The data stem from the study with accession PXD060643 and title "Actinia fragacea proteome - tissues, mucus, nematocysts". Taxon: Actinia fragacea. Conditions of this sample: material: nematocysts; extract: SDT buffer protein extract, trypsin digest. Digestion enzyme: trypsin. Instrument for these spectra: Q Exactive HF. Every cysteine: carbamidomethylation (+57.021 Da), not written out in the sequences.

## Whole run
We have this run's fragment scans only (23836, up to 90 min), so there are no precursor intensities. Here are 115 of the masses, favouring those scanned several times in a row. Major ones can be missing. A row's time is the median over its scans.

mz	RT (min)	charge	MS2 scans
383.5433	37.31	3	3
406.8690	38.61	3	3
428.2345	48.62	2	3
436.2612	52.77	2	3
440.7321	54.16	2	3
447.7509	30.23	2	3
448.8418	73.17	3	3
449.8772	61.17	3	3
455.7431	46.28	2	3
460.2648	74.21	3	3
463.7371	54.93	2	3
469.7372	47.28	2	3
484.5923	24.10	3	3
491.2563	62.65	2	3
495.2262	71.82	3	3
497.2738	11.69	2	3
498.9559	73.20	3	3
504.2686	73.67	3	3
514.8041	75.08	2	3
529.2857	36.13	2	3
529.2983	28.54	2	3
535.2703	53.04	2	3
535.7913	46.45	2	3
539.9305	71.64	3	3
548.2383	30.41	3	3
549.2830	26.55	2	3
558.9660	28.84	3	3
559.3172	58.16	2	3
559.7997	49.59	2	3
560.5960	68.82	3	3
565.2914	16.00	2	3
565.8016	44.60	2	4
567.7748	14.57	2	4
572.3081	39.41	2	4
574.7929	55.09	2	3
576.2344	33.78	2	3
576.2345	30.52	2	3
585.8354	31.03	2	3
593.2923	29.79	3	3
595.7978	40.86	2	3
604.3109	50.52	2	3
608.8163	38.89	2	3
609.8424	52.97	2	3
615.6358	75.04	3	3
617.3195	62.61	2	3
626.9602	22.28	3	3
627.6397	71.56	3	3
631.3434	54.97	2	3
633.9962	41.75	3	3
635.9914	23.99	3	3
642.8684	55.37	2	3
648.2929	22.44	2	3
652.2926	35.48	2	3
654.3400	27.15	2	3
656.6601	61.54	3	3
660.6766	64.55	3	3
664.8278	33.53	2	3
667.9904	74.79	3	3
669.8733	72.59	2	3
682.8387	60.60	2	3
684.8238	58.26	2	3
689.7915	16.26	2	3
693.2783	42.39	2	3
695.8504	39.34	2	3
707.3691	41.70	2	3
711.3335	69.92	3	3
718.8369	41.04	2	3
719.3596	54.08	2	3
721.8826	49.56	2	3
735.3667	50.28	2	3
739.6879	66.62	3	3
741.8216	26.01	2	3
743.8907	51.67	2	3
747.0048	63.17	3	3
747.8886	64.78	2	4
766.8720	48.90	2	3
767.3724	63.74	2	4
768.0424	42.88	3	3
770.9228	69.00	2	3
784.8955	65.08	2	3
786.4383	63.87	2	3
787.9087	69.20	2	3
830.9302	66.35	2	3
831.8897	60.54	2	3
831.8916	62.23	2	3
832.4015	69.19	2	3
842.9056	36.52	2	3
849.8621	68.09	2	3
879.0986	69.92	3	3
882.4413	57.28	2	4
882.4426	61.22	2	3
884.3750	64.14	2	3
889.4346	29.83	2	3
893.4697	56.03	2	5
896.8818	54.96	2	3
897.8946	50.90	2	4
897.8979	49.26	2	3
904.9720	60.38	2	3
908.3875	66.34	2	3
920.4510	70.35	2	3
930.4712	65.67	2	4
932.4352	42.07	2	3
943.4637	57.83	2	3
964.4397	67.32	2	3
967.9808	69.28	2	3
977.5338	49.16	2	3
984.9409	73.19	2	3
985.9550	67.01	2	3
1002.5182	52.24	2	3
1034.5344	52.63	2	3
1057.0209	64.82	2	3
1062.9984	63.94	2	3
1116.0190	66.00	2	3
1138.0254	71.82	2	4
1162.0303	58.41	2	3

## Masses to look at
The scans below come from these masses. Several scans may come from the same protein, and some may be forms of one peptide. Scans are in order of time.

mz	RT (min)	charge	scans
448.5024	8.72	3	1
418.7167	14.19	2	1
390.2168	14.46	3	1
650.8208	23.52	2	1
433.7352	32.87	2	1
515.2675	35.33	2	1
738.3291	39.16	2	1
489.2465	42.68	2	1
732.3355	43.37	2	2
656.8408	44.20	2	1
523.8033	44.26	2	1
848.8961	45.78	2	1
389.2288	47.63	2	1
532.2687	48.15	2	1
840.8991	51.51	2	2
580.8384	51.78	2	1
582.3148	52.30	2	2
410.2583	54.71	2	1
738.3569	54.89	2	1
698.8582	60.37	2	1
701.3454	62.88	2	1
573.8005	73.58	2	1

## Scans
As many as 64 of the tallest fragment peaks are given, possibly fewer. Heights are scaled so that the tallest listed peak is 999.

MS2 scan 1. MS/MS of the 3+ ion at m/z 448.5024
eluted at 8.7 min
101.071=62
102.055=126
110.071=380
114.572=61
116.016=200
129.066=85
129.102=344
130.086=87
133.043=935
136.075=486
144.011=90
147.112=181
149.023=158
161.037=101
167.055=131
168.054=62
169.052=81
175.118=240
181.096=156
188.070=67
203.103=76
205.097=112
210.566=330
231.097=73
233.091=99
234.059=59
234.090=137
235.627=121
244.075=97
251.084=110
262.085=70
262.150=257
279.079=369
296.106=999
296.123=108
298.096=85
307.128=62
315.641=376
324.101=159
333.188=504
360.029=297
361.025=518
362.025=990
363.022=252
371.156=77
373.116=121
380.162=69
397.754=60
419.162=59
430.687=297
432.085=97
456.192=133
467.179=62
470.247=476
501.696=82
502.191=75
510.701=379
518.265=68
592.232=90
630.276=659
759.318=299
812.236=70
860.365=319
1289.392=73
Interpretation: CYCTECHASR
Confidence: confident
Other candidates: none
Labelled peaks: 296.11 -> a2; 133.04 -> a1; 630.28 -> y5; 333.19 -> y3; 136.08 -> imm. Y; 470.25 -> y4; 110.07 -> imm. H; 510.70 -> y8 2+; 315.64 -> y5 2+; 860.37 -> y7; 759.32 -> y6; 430.69 -> y7 2+; 262.15 -> y2; 175.12 -> y1; 324.10 -> b2; 234.09 -> int. CT-CO; 102.06 -> imm. E; 235.63 -> y4 2+; 244.08 -> int. CT-H2O; 592.23 -> y9 2+; 298.10 -> int. CH; 501.70 -> y8-H2O 2+; 371.16 -> y6-H2O 2+; 203.10 -> int. TE-CO; 502.19 -> y8-NH3 2+; 231.10 -> int. TE; 262.09 -> int. CT; 380.16 -> y6 2+; 307.13 -> y5-NH3 2+

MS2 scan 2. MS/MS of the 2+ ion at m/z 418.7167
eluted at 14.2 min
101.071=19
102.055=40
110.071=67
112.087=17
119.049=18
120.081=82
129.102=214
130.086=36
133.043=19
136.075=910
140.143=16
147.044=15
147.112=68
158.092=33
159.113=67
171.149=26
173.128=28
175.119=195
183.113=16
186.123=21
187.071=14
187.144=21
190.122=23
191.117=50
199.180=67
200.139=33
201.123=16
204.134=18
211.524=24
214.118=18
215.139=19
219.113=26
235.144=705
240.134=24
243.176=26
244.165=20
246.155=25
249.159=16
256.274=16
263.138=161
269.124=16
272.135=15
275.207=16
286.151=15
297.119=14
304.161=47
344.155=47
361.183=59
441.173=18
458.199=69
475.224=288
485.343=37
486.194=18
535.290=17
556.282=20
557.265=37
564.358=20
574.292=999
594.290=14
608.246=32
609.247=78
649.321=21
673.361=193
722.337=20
Interpretation: YVVNGER
Confidence: confident
Other candidates: none
Labelled peaks: 574.29 -> y5; 136.08 -> imm. Y; 235.14 -> a2; 475.22 -> y4; 175.12 -> y1; 673.36 -> y6; 263.14 -> b2; 458.20 -> y4-NH3; 361.18 -> y3; 304.16 -> y2; 344.16 -> y3-NH3; 102.06 -> imm. E; 557.27 -> y5-NH3; 158.09 -> y1-NH3; 186.12 -> int. VN-CO; 556.28 -> y5-H2O; 214.12 -> int. VN; 112.09 -> imm. R-NH3; 286.15 -> y2-H2O; 187.07 -> int. GE

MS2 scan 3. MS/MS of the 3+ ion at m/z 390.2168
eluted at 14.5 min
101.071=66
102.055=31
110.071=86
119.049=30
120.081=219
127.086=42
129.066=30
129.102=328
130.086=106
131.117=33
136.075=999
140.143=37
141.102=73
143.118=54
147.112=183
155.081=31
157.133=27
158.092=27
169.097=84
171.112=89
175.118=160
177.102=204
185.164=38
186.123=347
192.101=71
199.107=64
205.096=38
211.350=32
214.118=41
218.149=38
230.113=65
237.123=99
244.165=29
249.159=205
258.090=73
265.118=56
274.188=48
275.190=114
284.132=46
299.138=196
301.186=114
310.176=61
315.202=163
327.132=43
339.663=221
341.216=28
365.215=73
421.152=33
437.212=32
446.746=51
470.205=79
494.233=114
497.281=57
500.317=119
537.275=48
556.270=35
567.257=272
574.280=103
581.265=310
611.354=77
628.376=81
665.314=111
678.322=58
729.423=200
Interpretation: LYYTQGKPAK
Confidence: confident
Other candidates: none
Labelled peaks: 136.08 -> imm. Y; 129.10 -> y1-H2O; 249.16 -> a2; 729.42 -> y7; 147.11 -> y1; 315.20 -> y3; 500.32 -> y5; 130.09 -> y1-NH3; 628.38 -> y6; 611.35 -> y6-NH3; 365.22 -> y7 2+; 101.07 -> imm. Q; 446.75 -> y8 2+; 218.15 -> y2

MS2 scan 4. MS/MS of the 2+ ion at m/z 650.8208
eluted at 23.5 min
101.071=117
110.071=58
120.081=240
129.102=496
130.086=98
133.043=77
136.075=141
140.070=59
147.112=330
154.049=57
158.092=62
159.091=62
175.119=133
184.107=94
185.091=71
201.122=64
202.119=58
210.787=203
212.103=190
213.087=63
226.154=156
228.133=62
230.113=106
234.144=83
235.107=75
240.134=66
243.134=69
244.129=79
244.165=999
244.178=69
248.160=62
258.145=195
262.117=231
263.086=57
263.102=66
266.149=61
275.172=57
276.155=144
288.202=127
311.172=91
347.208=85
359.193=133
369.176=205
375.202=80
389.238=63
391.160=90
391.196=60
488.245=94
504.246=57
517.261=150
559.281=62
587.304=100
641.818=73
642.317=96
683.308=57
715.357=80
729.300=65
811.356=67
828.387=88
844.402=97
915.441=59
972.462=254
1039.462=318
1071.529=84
Interpretation: QTVGAENEIDPK
Confidence: confident
Other candidates: none
Labelled peaks: 244.17 -> y2; 129.10 -> y1-H2O; 147.11 -> y1; 1039.46 -> b10-H2O; 972.46 -> y9; 369.18 -> b4-NH3; 258.15 -> int. TVG; 212.10 -> b2-H2O; 226.15 -> y2-H2O; 359.19 -> y3; 101.07 -> a1; 230.11 -> b2; 130.09 -> y1-NH3; 844.40 -> y7; 642.32 -> p-H2O 2+ M+1; 311.17 -> b3-H2O; 1071.53 -> y10; 715.36 -> y6; 641.82 -> p-H2O 2+; 243.13 -> int. EI; 811.36 -> b8-H2O; 240.13 -> int. TVG-H2O; 201.12 -> int. TV; 213.09 -> b2-NH3; 228.13 -> int. VGA; 915.44 -> y8; 202.12 -> a2

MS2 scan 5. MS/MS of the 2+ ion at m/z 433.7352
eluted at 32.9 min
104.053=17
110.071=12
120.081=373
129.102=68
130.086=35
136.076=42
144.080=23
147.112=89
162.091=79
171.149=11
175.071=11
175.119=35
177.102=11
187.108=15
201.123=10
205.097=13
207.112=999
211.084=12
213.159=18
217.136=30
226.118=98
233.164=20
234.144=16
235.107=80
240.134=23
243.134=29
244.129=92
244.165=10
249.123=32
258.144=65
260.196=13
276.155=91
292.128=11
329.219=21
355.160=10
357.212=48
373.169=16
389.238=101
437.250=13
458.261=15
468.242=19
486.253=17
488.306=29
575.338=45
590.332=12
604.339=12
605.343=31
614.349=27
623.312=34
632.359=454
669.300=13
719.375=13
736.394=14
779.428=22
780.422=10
Interpretation: SFGSVLEK
Confidence: confident
Other candidates: none
Labelled peaks: 207.11 -> a2; 632.36 -> y6; 120.08 -> imm. F; 389.24 -> y3; 226.12 -> int. GSV-H2O; 244.13 -> int. GSV; 276.16 -> y2; 147.11 -> y1; 235.11 -> b2; 129.10 -> y1-H2O; 258.14 -> y2-H2O; 357.21 -> int. GSVL; 575.34 -> y5; 130.09 -> y1-NH3; 243.13 -> int. LE; 488.31 -> y4; 614.35 -> y6-H2O; 779.43 -> y7; 213.16 -> int. VL; 187.11 -> int. SV; 205.10 -> int. FG; 177.10 -> int. FG-CO; 292.13 -> b3

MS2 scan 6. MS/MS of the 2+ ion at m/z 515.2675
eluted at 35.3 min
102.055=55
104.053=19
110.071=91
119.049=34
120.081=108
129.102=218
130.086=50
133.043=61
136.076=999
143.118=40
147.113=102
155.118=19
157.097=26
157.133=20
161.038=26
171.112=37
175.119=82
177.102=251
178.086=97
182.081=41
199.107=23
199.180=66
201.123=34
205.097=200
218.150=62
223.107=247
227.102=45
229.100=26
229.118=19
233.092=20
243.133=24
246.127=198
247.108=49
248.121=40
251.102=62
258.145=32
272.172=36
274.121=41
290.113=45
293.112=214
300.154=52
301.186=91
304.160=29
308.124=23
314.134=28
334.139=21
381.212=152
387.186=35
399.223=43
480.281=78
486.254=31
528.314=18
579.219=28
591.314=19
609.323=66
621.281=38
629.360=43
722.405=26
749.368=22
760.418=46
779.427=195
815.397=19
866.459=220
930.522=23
Interpretation: YSGLEVYAK
Confidence: confident
Other candidates: none
Labelled peaks: 136.08 -> imm. Y; 223.11 -> a2; 866.46 -> y8; 129.10 -> y1-H2O; 779.43 -> y7; 381.21 -> y3; 147.11 -> y1; 480.28 -> y4; 609.32 -> y5; 218.15 -> y2; 251.10 -> b2; 102.06 -> imm. E; 300.15 -> int. GLE; 130.09 -> y1-NH3; 290.11 -> b3-H2O; 399.22 -> int. GLEV; 143.12 -> int. GL-CO; 171.11 -> int. GL; 387.19 -> int. SGLE; 201.12 -> y2-NH3; 258.15 -> int. SGL; 722.41 -> y6; 243.13 -> int. LE; 308.12 -> b3; 233.09 -> b2-H2O; 229.12 -> int. EV; 591.31 -> y5-H2O

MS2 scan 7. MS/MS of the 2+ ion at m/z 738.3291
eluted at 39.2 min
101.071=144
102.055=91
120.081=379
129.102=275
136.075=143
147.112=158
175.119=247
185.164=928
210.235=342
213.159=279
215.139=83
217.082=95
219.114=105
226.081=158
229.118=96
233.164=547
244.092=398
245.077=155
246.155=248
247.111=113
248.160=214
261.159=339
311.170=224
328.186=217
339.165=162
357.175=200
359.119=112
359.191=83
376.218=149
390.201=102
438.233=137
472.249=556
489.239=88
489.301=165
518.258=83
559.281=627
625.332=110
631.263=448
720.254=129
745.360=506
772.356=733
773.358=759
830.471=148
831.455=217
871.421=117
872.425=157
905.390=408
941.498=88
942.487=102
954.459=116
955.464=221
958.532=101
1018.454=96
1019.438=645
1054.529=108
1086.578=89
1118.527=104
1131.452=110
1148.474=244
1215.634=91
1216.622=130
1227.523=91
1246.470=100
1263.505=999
Interpretation: VIDENCWSPEAR
Confidence: probable
Other candidates: none
Labelled peaks: 1263.51 -> y10; 185.16 -> a2; 1019.44 -> y8; 559.28 -> y5; 472.25 -> y4; 745.36 -> y6; 905.39 -> y7; 213.16 -> b2; 246.16 -> y2; 175.12 -> y1; 1148.47 -> y9; 328.19 -> b3; 359.12 -> int. DEN; 1131.45 -> y9-NH3; 1246.47 -> y10-NH3; 102.06 -> imm. E

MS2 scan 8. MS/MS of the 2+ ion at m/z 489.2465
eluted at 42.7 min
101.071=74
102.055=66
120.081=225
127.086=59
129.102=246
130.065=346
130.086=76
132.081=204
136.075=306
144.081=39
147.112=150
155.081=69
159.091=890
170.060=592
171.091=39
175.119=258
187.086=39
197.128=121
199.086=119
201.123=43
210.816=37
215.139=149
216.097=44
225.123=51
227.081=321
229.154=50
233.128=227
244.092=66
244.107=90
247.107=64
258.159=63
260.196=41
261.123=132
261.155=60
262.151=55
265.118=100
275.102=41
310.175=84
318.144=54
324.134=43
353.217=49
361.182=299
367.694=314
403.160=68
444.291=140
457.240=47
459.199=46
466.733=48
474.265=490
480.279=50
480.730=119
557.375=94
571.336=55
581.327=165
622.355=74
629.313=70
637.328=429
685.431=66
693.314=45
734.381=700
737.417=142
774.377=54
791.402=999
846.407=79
Interpretation: WGPYLGER
Confidence: confident
Other candidates: none
Labelled peaks: 791.40 -> y7; 159.09 -> imm. W; 734.38 -> y6; 474.27 -> y4; 637.33 -> y5; 367.69 -> y6 2+; 136.08 -> imm. Y; 361.18 -> y3; 175.12 -> y1; 233.13 -> int. PY-CO; 261.12 -> int. PY; 480.73 -> p-NH3 2+; 244.11 -> b2; 155.08 -> int. GP; 102.06 -> imm. E; 127.09 -> int. GP-CO; 318.14 -> int. GPY; 774.38 -> y7-NH3; 457.24 -> y4-NH3

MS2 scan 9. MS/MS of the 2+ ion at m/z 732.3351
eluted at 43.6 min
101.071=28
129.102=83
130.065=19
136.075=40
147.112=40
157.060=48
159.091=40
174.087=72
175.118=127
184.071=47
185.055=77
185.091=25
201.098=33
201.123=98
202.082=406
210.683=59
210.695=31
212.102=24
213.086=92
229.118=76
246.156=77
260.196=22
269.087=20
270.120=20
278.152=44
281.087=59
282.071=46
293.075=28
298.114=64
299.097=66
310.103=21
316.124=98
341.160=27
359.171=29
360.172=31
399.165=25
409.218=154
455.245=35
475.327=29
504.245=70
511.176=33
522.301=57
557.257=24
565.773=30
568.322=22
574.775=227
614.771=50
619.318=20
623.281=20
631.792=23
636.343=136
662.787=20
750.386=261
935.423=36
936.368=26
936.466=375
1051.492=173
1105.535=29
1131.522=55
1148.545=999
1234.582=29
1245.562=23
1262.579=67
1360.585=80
Interpretation: NSNPDWNNLYAR
Confidence: confident
Other candidates: none
Labelled peaks: 1148.55 -> y9; 202.08 -> b2; 936.47 -> y7; 750.39 -> y6; 574.78 -> y9 2+; 1051.49 -> y8; 409.22 -> y3; 636.34 -> y5; 175.12 -> y1; 316.12 -> b3; 213.09 -> int. PD; 246.16 -> y2; 185.06 -> b2-NH3; 174.09 -> a2; 1262.58 -> y10; 299.10 -> b3-NH3; 298.11 -> b3-H2O; 522.30 -> y4; 1131.52 -> y9-NH3; 184.07 -> b2-H2O; 159.09 -> imm. W; 136.08 -> imm. Y; 511.18 -> b5-NH3; 565.77 -> y9-H2O 2+; 399.17 -> int. PDW; 185.09 -> int. PD-CO; 212.10 -> int. NP; 1245.56 -> y10-NH3; 631.79 -> y10 2+; 623.28 -> y10-NH3 2+; 619.32 -> y5-NH3

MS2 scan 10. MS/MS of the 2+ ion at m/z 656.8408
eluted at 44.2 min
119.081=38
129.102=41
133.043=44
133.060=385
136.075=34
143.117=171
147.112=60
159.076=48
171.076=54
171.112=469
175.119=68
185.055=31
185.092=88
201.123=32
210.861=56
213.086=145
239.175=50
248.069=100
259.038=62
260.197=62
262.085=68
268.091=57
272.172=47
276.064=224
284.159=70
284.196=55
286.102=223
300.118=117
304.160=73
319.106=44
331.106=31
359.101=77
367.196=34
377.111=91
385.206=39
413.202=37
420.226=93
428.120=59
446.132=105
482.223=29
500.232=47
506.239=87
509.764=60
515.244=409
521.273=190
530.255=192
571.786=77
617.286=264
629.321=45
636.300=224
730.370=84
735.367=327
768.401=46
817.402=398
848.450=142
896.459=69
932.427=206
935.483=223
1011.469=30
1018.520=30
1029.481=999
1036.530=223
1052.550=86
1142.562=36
Interpretation: AVIPDSLSPEER
Confidence: confident
Other candidates: none
Labelled peaks: 1029.48 -> y9; 171.11 -> b2; 515.24 -> y9 2+; 817.40 -> y7; 617.29 -> y5; 932.43 -> y8; 530.26 -> y4; 143.12 -> a2; 213.09 -> int. PD; 300.12 -> int. PDS; 185.09 -> int. SP; 506.24 -> y9-H2O 2+; 730.37 -> y6; 571.79 -> y10 2+; 304.16 -> y2; 175.12 -> y1; 284.20 -> b3; 500.23 -> int. PDSLS; 385.21 -> int. SLSP; 413.20 -> int. IPDS; 1142.56 -> y10; 201.12 -> int. SL; 1011.47 -> y9-H2O
Likely interfering peptide: DCTSLVDTCLK, 2+, precursor 656.30. Ions: 147.11 -> y1; 260.20 -> y2; 276.06 -> b2; 377.11 -> b3; 420.23 -> y3; 521.27 -> y4; 636.30 -> y5; 735.37 -> y6; 848.45 -> y7; 935.48 -> y8; 1036.53 -> y9

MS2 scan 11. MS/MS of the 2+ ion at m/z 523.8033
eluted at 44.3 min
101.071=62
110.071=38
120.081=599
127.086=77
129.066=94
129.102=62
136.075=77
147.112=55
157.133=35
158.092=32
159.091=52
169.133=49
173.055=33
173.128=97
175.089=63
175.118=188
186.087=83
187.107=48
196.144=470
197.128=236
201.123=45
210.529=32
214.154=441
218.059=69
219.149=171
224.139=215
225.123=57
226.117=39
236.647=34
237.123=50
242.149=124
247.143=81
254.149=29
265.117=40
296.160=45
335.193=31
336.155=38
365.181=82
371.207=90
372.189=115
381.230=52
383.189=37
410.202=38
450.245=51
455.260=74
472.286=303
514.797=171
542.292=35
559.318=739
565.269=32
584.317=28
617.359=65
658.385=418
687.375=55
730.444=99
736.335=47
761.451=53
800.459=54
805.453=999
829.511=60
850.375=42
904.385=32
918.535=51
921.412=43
Interpretation: QIFVSPSIR
Confidence: confident
Other candidates: none
Labelled peaks: 805.45 -> y7; 559.32 -> y5; 120.08 -> imm. F; 214.15 -> a2; 658.39 -> y6; 472.29 -> y4; 224.14 -> b2-H2O; 175.12 -> y1; 514.80 -> p-H2O 2+; 219.15 -> int. FV-CO; 242.15 -> b2; 372.19 -> b3-NH3; 173.13 -> int. SI-CO; 371.21 -> b3-H2O; 247.14 -> int. FV; 455.26 -> y4-NH3; 101.07 -> a1; 225.12 -> b2-NH3; 918.54 -> y8; 187.11 -> int. VS; 201.12 -> int. SI; 542.29 -> y5-NH3; 236.65 -> y4 2+; 158.09 -> y1-NH3

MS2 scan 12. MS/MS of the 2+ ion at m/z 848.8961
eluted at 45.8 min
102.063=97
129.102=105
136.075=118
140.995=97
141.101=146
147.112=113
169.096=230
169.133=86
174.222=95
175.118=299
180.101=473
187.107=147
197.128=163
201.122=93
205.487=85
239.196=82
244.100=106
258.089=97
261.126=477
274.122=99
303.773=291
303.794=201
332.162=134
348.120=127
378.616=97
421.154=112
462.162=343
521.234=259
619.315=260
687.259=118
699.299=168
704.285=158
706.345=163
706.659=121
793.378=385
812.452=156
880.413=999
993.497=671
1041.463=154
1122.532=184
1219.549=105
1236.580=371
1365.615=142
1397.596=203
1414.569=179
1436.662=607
Interpretation: LM(+15.99)AENEISSSPFAER
Confidence: confident
Other candidates: none
Labelled peaks: 880.41 -> y8; 993.50 -> y9; 1436.66 -> y13; 261.13 -> b2; 793.38 -> y7; 1236.58 -> y11; 462.16 -> int. M(+15.99)AEN; 175.12 -> y1; 619.32 -> y5; 1122.53 -> y10; 197.13 -> b2-CH4SO; 706.35 -> y6; 704.29 -> b6; 1365.62 -> y12; 332.16 -> b3; 348.12 -> int. M(+15.99)AE; 687.26 -> b6-NH3; 1219.55 -> y11-NH3; 201.12 -> int. IS

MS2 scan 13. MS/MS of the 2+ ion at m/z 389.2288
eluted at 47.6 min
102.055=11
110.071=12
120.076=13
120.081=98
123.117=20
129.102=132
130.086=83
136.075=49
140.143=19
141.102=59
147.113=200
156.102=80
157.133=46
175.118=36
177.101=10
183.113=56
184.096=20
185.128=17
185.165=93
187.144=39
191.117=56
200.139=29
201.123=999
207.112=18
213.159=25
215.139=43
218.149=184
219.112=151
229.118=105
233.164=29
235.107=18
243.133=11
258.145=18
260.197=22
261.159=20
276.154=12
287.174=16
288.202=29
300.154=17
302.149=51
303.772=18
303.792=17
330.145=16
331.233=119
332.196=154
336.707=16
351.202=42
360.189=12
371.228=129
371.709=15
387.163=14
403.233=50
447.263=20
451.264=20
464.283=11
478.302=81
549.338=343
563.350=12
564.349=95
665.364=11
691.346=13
Interpretation: DIAFLAK
Confidence: probable
Other candidates: none
Labelled peaks: 201.12 -> a2; 549.34 -> y5; 147.11 -> y1; 218.15 -> y2; 332.20 -> int. IAF; 219.11 -> int. AF; 129.10 -> y1-H2O; 331.23 -> y3; 229.12 -> b2; 120.08 -> imm. F; 130.09 -> y1-NH3; 478.30 -> y4; 191.12 -> int. AF-CO; 403.23 -> int. AFLA; 157.13 -> int. IA-CO; 200.14 -> y2-H2O; 233.16 -> int. FL-CO; 261.16 -> int. FL; 300.15 -> b3; 185.13 -> int. IA

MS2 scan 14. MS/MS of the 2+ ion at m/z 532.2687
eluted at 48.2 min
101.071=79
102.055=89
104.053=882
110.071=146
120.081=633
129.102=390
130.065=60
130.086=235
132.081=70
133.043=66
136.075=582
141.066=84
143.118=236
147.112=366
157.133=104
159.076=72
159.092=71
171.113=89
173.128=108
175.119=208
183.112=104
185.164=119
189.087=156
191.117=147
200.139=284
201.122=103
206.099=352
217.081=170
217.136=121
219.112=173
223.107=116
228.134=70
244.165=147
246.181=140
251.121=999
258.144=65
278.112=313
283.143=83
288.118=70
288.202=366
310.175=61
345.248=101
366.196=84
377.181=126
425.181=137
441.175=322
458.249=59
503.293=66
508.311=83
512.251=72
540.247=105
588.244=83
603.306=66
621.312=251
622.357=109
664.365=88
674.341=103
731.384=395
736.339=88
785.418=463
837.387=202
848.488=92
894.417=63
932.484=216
Interpretation: MFYNYVVK
Confidence: confident
Other candidates: none
Labelled peaks: 251.12 -> a2; 104.05 -> imm. M; 120.08 -> imm. F; 136.08 -> imm. Y; 785.42 -> y6; 129.10 -> y1-H2O; 147.11 -> y1; 441.18 -> int. YNY; 130.09 -> y1-NH3; 932.48 -> y7; 246.18 -> y2; 425.18 -> int. FYN; 377.18 -> int. NYV; 622.36 -> y5; 540.25 -> int. YNYV; 345.25 -> y3; 508.31 -> y4; 588.24 -> int. FYNY

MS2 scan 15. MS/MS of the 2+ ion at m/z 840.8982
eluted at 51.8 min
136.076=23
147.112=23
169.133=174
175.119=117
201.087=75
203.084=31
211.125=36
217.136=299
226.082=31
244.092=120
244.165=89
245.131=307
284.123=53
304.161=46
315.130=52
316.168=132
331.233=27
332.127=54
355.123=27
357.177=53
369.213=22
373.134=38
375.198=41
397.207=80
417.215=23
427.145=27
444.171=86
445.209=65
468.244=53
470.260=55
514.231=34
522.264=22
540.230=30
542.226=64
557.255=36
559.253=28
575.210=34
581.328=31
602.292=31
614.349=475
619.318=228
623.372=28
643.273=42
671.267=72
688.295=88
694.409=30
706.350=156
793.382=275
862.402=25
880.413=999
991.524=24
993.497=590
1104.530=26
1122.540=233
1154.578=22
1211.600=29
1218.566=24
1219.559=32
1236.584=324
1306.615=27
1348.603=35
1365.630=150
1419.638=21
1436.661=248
Compared with scan 12, this peptide measures about 16.00 Da lighter. Recurring here: scan 12's y6, y7, y8, y9, y10, y11, y12 and y13. Shifted by that mass: scan 12's b2 to 245.13, b3 to 316.17, b6 to 688.30.
Interpretation: LMAENEISSSPFAER
Confidence: confident
Other candidates: none
Labelled peaks: 880.41 -> y8; 993.50 -> y9; 1236.58 -> y11; 245.13 -> b2; 217.14 -> a2; 793.38 -> y7; 1436.66 -> y13; 1122.54 -> y10; 619.32 -> y5; 706.35 -> y6; 1365.63 -> y12; 316.17 -> b3; 244.09 -> int. EN; 175.12 -> y1; 688.30 -> b6; 444.17 -> int. AENE; 201.09 -> int. AE; 671.27 -> b6-NH3; 445.21 -> b4; 542.23 -> b5-NH3; 332.13 -> int. MAE; 357.18 -> int. NEI; 315.13 -> int. AEN; 304.16 -> y2; 375.20 -> y3; 373.13 -> int. ENE; 1348.60 -> y12-NH3; 1219.56 -> y11-NH3; 226.08 -> int. EN-H2O; 203.08 -> int. MA; 602.29 -> y5-NH3; 559.25 -> b5; 355.12 -> int. ENE-H2O; 1104.53 -> y10-H2O; 862.40 -> y8-H2O; 1218.57 -> y11-H2O; 417.22 -> a4; 522.26 -> y4; 1419.64 -> y13-NH3

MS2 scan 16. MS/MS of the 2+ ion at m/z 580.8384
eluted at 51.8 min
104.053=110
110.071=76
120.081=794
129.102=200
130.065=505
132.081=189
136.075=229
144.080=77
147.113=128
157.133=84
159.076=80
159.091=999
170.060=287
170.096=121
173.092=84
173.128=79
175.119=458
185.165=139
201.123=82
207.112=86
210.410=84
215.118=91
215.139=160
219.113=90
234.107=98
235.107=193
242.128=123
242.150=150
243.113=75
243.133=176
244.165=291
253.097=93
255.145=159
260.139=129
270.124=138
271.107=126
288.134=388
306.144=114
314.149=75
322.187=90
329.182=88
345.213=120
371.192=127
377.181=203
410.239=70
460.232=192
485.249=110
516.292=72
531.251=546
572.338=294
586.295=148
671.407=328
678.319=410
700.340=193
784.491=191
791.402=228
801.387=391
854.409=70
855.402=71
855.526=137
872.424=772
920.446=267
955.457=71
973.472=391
Interpretation: GTFAIVGVATPK
Confidence: confident
Other candidates: none
Labelled peaks: 120.08 -> imm. F; 288.13 -> b3-H2O; 671.41 -> y7; 572.34 -> y6; 244.17 -> y2; 377.18 -> b4; 129.10 -> y1-H2O; 784.49 -> y8; 855.53 -> y9; 147.11 -> y1; 345.21 -> y3; 306.14 -> b3; 329.18 -> int. GVAT; 159.08 -> b2

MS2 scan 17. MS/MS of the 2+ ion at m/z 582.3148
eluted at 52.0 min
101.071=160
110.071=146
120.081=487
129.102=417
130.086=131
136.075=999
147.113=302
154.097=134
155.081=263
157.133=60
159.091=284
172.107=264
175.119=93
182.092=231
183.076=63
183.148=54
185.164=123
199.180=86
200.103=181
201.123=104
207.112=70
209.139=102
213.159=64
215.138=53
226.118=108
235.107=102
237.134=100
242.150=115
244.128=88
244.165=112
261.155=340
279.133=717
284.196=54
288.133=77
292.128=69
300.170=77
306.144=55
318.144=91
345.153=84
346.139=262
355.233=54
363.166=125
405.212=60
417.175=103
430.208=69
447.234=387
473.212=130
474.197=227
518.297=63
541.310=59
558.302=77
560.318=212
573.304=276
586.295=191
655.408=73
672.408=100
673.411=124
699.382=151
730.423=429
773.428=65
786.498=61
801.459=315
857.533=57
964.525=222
Interpretation: QAYAGLLWNK
Confidence: confident
Other candidates: none
Labelled peaks: 136.08 -> imm. Y; 730.42 -> y6; 129.10 -> y1-H2O; 447.23 -> y3; 261.16 -> y2; 801.46 -> y7; 147.11 -> y1; 159.09 -> imm. W; 573.30 -> p-H2O 2+; 172.11 -> a2; 346.14 -> b3-NH3; 182.09 -> b2-H2O; 474.20 -> b5-NH3; 964.53 -> y8; 560.32 -> y4; 586.30 -> b6-H2O; 200.10 -> b2; 101.07 -> a1; 699.38 -> b7-H2O; 130.09 -> y1-NH3; 473.21 -> b5-H2O; 363.17 -> b3; 242.15 -> int. AGL; 417.18 -> b4-NH3; 235.11 -> int. AY; 244.13 -> y2-NH3; 345.15 -> b3-H2O; 300.17 -> int. LW; 207.11 -> int. AY-CO; 430.21 -> y3-NH3; 292.13 -> int. YAG; 183.08 -> b2-NH3; 405.21 -> int. YAGL; 306.14 -> int. AYA; 284.20 -> int. GLL; 355.23 -> int. AGLL

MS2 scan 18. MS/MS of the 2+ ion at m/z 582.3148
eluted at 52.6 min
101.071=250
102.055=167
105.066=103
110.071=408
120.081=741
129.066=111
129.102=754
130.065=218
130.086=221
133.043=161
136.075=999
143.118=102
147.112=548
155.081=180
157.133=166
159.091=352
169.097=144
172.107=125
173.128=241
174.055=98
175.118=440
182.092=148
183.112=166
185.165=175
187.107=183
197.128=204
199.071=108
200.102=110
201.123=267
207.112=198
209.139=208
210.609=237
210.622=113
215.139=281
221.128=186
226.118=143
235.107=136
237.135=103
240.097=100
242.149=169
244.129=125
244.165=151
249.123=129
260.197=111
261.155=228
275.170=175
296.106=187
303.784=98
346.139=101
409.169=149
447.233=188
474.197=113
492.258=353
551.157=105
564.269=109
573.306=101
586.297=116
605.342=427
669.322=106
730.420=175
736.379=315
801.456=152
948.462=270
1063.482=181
Same precursor as scan 17. Shared peaks include scan 17's b2, y1, y2, y3, y6 and y7.
Interpretation: QAYAGLLWNK
Confidence: confident
Other candidates: none
Labelled peaks: 136.08 -> imm. Y; 129.10 -> y1-H2O; 147.11 -> y1; 159.09 -> imm. W; 101.07 -> a1; 261.16 -> y2; 130.09 -> y1-NH3; 447.23 -> y3; 730.42 -> y6; 242.15 -> int. AGL; 801.46 -> y7; 182.09 -> b2-H2O; 244.13 -> y2-NH3; 172.11 -> a2; 586.30 -> b6-H2O; 474.20 -> b5-NH3; 200.10 -> b2; 346.14 -> b3-NH3; 573.31 -> p-H2O 2+

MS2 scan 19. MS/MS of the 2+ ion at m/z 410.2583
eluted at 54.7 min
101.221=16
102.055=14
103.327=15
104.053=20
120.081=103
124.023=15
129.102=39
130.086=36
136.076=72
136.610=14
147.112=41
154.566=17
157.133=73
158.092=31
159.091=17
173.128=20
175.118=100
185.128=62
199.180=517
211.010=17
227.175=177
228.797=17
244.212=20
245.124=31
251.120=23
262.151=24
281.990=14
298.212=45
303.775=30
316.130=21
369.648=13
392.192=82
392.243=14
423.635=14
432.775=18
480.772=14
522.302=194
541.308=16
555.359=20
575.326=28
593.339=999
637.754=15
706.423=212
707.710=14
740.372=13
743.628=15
Interpretation: LLAIFSR
Confidence: confident
Other candidates: none
Labelled peaks: 593.34 -> y5; 199.18 -> a2; 706.42 -> y6; 522.30 -> y4; 227.18 -> b2; 120.08 -> imm. F; 175.12 -> y1; 392.19 -> y3-NH3; 157.13 -> int. LA-CO; 185.13 -> int. LA; 298.21 -> b3; 158.09 -> y1-NH3; 245.12 -> y2-NH3; 575.33 -> y5-H2O; 262.15 -> y2

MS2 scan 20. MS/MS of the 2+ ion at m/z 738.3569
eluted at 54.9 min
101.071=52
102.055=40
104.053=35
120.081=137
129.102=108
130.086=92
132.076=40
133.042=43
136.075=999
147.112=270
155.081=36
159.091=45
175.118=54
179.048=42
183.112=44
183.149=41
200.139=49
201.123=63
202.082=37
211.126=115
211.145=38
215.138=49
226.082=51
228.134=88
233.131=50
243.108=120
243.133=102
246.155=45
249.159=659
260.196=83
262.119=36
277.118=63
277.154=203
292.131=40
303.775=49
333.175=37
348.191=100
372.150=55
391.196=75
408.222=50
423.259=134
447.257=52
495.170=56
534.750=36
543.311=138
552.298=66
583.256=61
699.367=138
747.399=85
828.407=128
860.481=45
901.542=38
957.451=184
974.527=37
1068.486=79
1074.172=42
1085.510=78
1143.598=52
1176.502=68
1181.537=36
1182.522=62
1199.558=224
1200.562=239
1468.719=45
Interpretation: none found

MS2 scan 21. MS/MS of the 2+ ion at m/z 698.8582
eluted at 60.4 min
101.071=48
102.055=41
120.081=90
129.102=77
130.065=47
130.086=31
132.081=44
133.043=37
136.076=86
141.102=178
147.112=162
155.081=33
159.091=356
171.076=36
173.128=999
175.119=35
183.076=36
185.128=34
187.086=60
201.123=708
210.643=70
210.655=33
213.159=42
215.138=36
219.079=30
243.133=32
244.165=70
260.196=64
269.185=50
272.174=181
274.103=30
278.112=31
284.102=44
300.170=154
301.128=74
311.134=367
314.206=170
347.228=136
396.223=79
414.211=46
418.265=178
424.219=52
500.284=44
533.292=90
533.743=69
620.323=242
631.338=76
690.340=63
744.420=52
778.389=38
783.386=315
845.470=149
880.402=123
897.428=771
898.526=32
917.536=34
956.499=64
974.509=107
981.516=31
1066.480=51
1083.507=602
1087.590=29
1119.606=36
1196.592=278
Interpretation: SILWNYSDASLK
Confidence: confident
Other candidates: none
Labelled peaks: 173.13 -> a2; 897.43 -> y8; 201.12 -> b2; 1083.51 -> y9; 159.09 -> imm. W; 783.39 -> y7; 1196.59 -> y10; 620.32 -> y6; 272.17 -> int. LW-CO; 418.27 -> y4; 314.21 -> b3; 147.11 -> y1; 300.17 -> int. LW; 347.23 -> y3; 880.40 -> y8-NH3; 533.29 -> y5; 136.08 -> imm. Y; 129.10 -> y1-H2O; 301.13 -> int. WN; 533.74 -> y9-NH3 2+; 260.20 -> y2; 690.34 -> p-NH3 2+; 1066.48 -> y9-NH3; 414.21 -> int. LWN; 500.28 -> b4; 278.11 -> int. NY; 130.09 -> y1-NH3; 274.10 -> int. SDA

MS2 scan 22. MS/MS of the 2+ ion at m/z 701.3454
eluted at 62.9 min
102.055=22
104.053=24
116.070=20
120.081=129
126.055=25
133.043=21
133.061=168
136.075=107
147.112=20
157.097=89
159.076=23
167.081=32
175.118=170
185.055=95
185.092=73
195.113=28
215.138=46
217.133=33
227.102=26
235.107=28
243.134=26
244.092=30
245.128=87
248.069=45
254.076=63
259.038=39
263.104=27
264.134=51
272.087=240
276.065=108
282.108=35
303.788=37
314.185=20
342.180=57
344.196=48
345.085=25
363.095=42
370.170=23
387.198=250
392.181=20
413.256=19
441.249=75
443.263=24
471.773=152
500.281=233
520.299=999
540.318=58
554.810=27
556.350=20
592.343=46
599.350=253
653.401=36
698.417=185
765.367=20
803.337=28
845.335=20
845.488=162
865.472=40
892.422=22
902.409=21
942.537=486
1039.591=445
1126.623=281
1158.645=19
Interpretation: DCSPPFVVLPDR
Confidence: confident
Other candidates: none
Labelled peaks: 520.30 -> y9 2+; 942.54 -> y8; 1039.59 -> y9; 1126.62 -> y10; 599.35 -> y5; 387.20 -> y3; 500.28 -> y4; 698.42 -> y6; 175.12 -> y1; 845.49 -> y7; 471.77 -> y8 2+; 120.08 -> imm. F; 276.07 -> b2; 157.10 -> int. SP-CO; 245.13 -> int. PF; 441.25 -> int. PPFV; 185.09 -> int. SP; 540.32 -> int. PPFVV; 342.18 -> int. PPF; 344.20 -> int. PFV; 248.07 -> a2; 363.10 -> b3; 653.40 -> int. PPFVVL; 217.13 -> int. PF-CO; 167.08 -> int. SP-H2O; 195.11 -> int. PP; 803.34 -> b7; 554.81 -> y10-H2O 2+; 345.09 -> b3-H2O; 443.26 -> int. PFVV; 370.17 -> y3-NH3; 133.04 -> imm. C(cam); 902.41 -> b8; 556.35 -> int. PFVVL

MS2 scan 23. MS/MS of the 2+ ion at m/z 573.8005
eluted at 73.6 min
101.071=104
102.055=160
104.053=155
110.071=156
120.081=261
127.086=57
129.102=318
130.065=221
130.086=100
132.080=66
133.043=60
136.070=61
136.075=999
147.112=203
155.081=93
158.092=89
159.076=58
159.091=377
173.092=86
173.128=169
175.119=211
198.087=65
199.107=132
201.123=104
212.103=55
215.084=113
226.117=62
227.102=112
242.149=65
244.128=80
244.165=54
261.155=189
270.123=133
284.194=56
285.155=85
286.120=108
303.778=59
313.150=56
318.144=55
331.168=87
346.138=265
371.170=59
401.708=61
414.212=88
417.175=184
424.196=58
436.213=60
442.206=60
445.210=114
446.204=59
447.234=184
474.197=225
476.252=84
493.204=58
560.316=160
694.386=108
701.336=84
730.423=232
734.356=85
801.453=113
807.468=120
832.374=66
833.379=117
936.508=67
Against scan 17, the neutral mass is about 17.03 Da lighter. The peaks in common include that scan's y1, y2, y3, y4, y6 and y7. Shifted by that mass: scan 17's b3 to 346.14.
Interpretation: (-17.03)-QAYAGLLWNK
Confidence: confident
Other candidates: none
Labelled peaks: 136.08 -> imm. Y; 159.09 -> imm. W; 129.10 -> y1-H2O; 346.14 -> b3; 730.42 -> y6; 474.20 -> b5; 147.11 -> y1; 261.16 -> y2; 447.23 -> y3; 417.18 -> b4; 560.32 -> y4; 801.45 -> y7; 101.07 -> imm. Q; 130.09 -> y1-NH3; 155.08 -> a2; 414.21 -> int. LWN; 244.13 -> y2-NH3; 242.15 -> int. AGL; 446.20 -> a5; 284.19 -> int. GLL; 318.14 -> a3

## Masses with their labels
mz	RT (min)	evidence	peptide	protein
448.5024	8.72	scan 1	CYCTECHASR	Uncharacterized protein LOC116308282 isoform X1 (A0A6P8J9W9)
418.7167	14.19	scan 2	YVVNGER	Uncharacterized protein YMR196W-like isoform X1 (A0A6P8HXD4)
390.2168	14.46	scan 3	LYYTQGKPAK	Uncharacterized protein LOC116308282 isoform X1 (A0A6P8J9W9)
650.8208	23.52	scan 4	QTVGAENEIDPK	Uncharacterized protein LOC116308282 isoform X1 (A0A6P8J9W9)
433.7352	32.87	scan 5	SFGSVLEK	Uncharacterized protein YMR196W-like isoform X1 (A0A6P8HXD4)
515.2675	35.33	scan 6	YSGLEVYAK	Uncharacterized protein LOC116308282 isoform X1 (A0A6P8J9W9)
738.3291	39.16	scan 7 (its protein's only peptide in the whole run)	VIDENCWSPEAR	2-amino-3-carboxymuconate-6-semialdehyde decarboxylase (A0A6P8I5G0) (rests on one peptide)
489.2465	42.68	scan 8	WGPYLGER	Uncharacterized protein YMR196W-like isoform X1 (A0A6P8HXD4)
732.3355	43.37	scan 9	NSNPDWNNLYAR	Uncharacterized protein YMR196W-like isoform X1 (A0A6P8HXD4)
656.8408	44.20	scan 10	AVIPDSLSPEER	Uncharacterized protein YMR196W-like isoform X1 (A0A6P8HXD4)
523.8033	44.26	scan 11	QIFVSPSIR	Uncharacterized protein LOC116308282 isoform X1 (A0A6P8J9W9)
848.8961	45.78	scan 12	LM(+15.99)AENEISSSPFAER	Uncharacterized protein YMR196W-like isoform X1 (A0A6P8HXD4)
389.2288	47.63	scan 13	DIAFLAK	Uncharacterized protein YMR196W-like isoform X1 (A0A6P8HXD4)
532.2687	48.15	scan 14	MFYNYVVK	Uncharacterized protein YMR196W-like isoform X1 (A0A6P8HXD4)
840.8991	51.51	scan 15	LMAENEISSSPFAER	Uncharacterized protein YMR196W-like isoform X1 (A0A6P8HXD4)
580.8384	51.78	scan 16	GTFAIVGVATPK	Uncharacterized protein LOC116308282 isoform X1 (A0A6P8J9W9)
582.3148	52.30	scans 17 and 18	QAYAGLLWNK	Uncharacterized protein YMR196W-like isoform X1 (A0A6P8HXD4)
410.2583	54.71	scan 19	LLAIFSR	Uncharacterized protein YMR196W-like isoform X1 (A0A6P8HXD4)
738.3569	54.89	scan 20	unassigned	-
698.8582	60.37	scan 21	SILWNYSDASLK	Uncharacterized protein LOC116308282 isoform X1 (A0A6P8J9W9)
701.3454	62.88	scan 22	DCSPPFVVLPDR	Uncharacterized protein LOC116308282 isoform X1 (A0A6P8J9W9)
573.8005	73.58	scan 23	(-17.03)-QAYAGLLWNK	Uncharacterized protein YMR196W-like isoform X1 (A0A6P8HXD4)

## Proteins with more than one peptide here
- Scans 1, 3, 4, 6, 11, 16, 21 and 22: 8 peptides of Uncharacterized protein LOC116308282 isoform X1 (LOC116308282, A0A6P8J9W9, Actinia tenebrosa). These scans cover residues 50-61, 99-110, 544-555, 824-833, 837-846, 928-945 and 978-989 of its 1016 residues.
- Scans 2, 5, 8, 9, 10, 12, 13, 14, 15, 17, 18, 19 and 23: 10 peptides of Uncharacterized protein YMR196W-like isoform X1 (LOC116293963, A0A6P8HXD4, Actinia tenebrosa). These scans cover residues 67-74, 332-338, 370-392, 403-414, 419-436, 457-468, 554-560 and 750-756 of its 941 residues.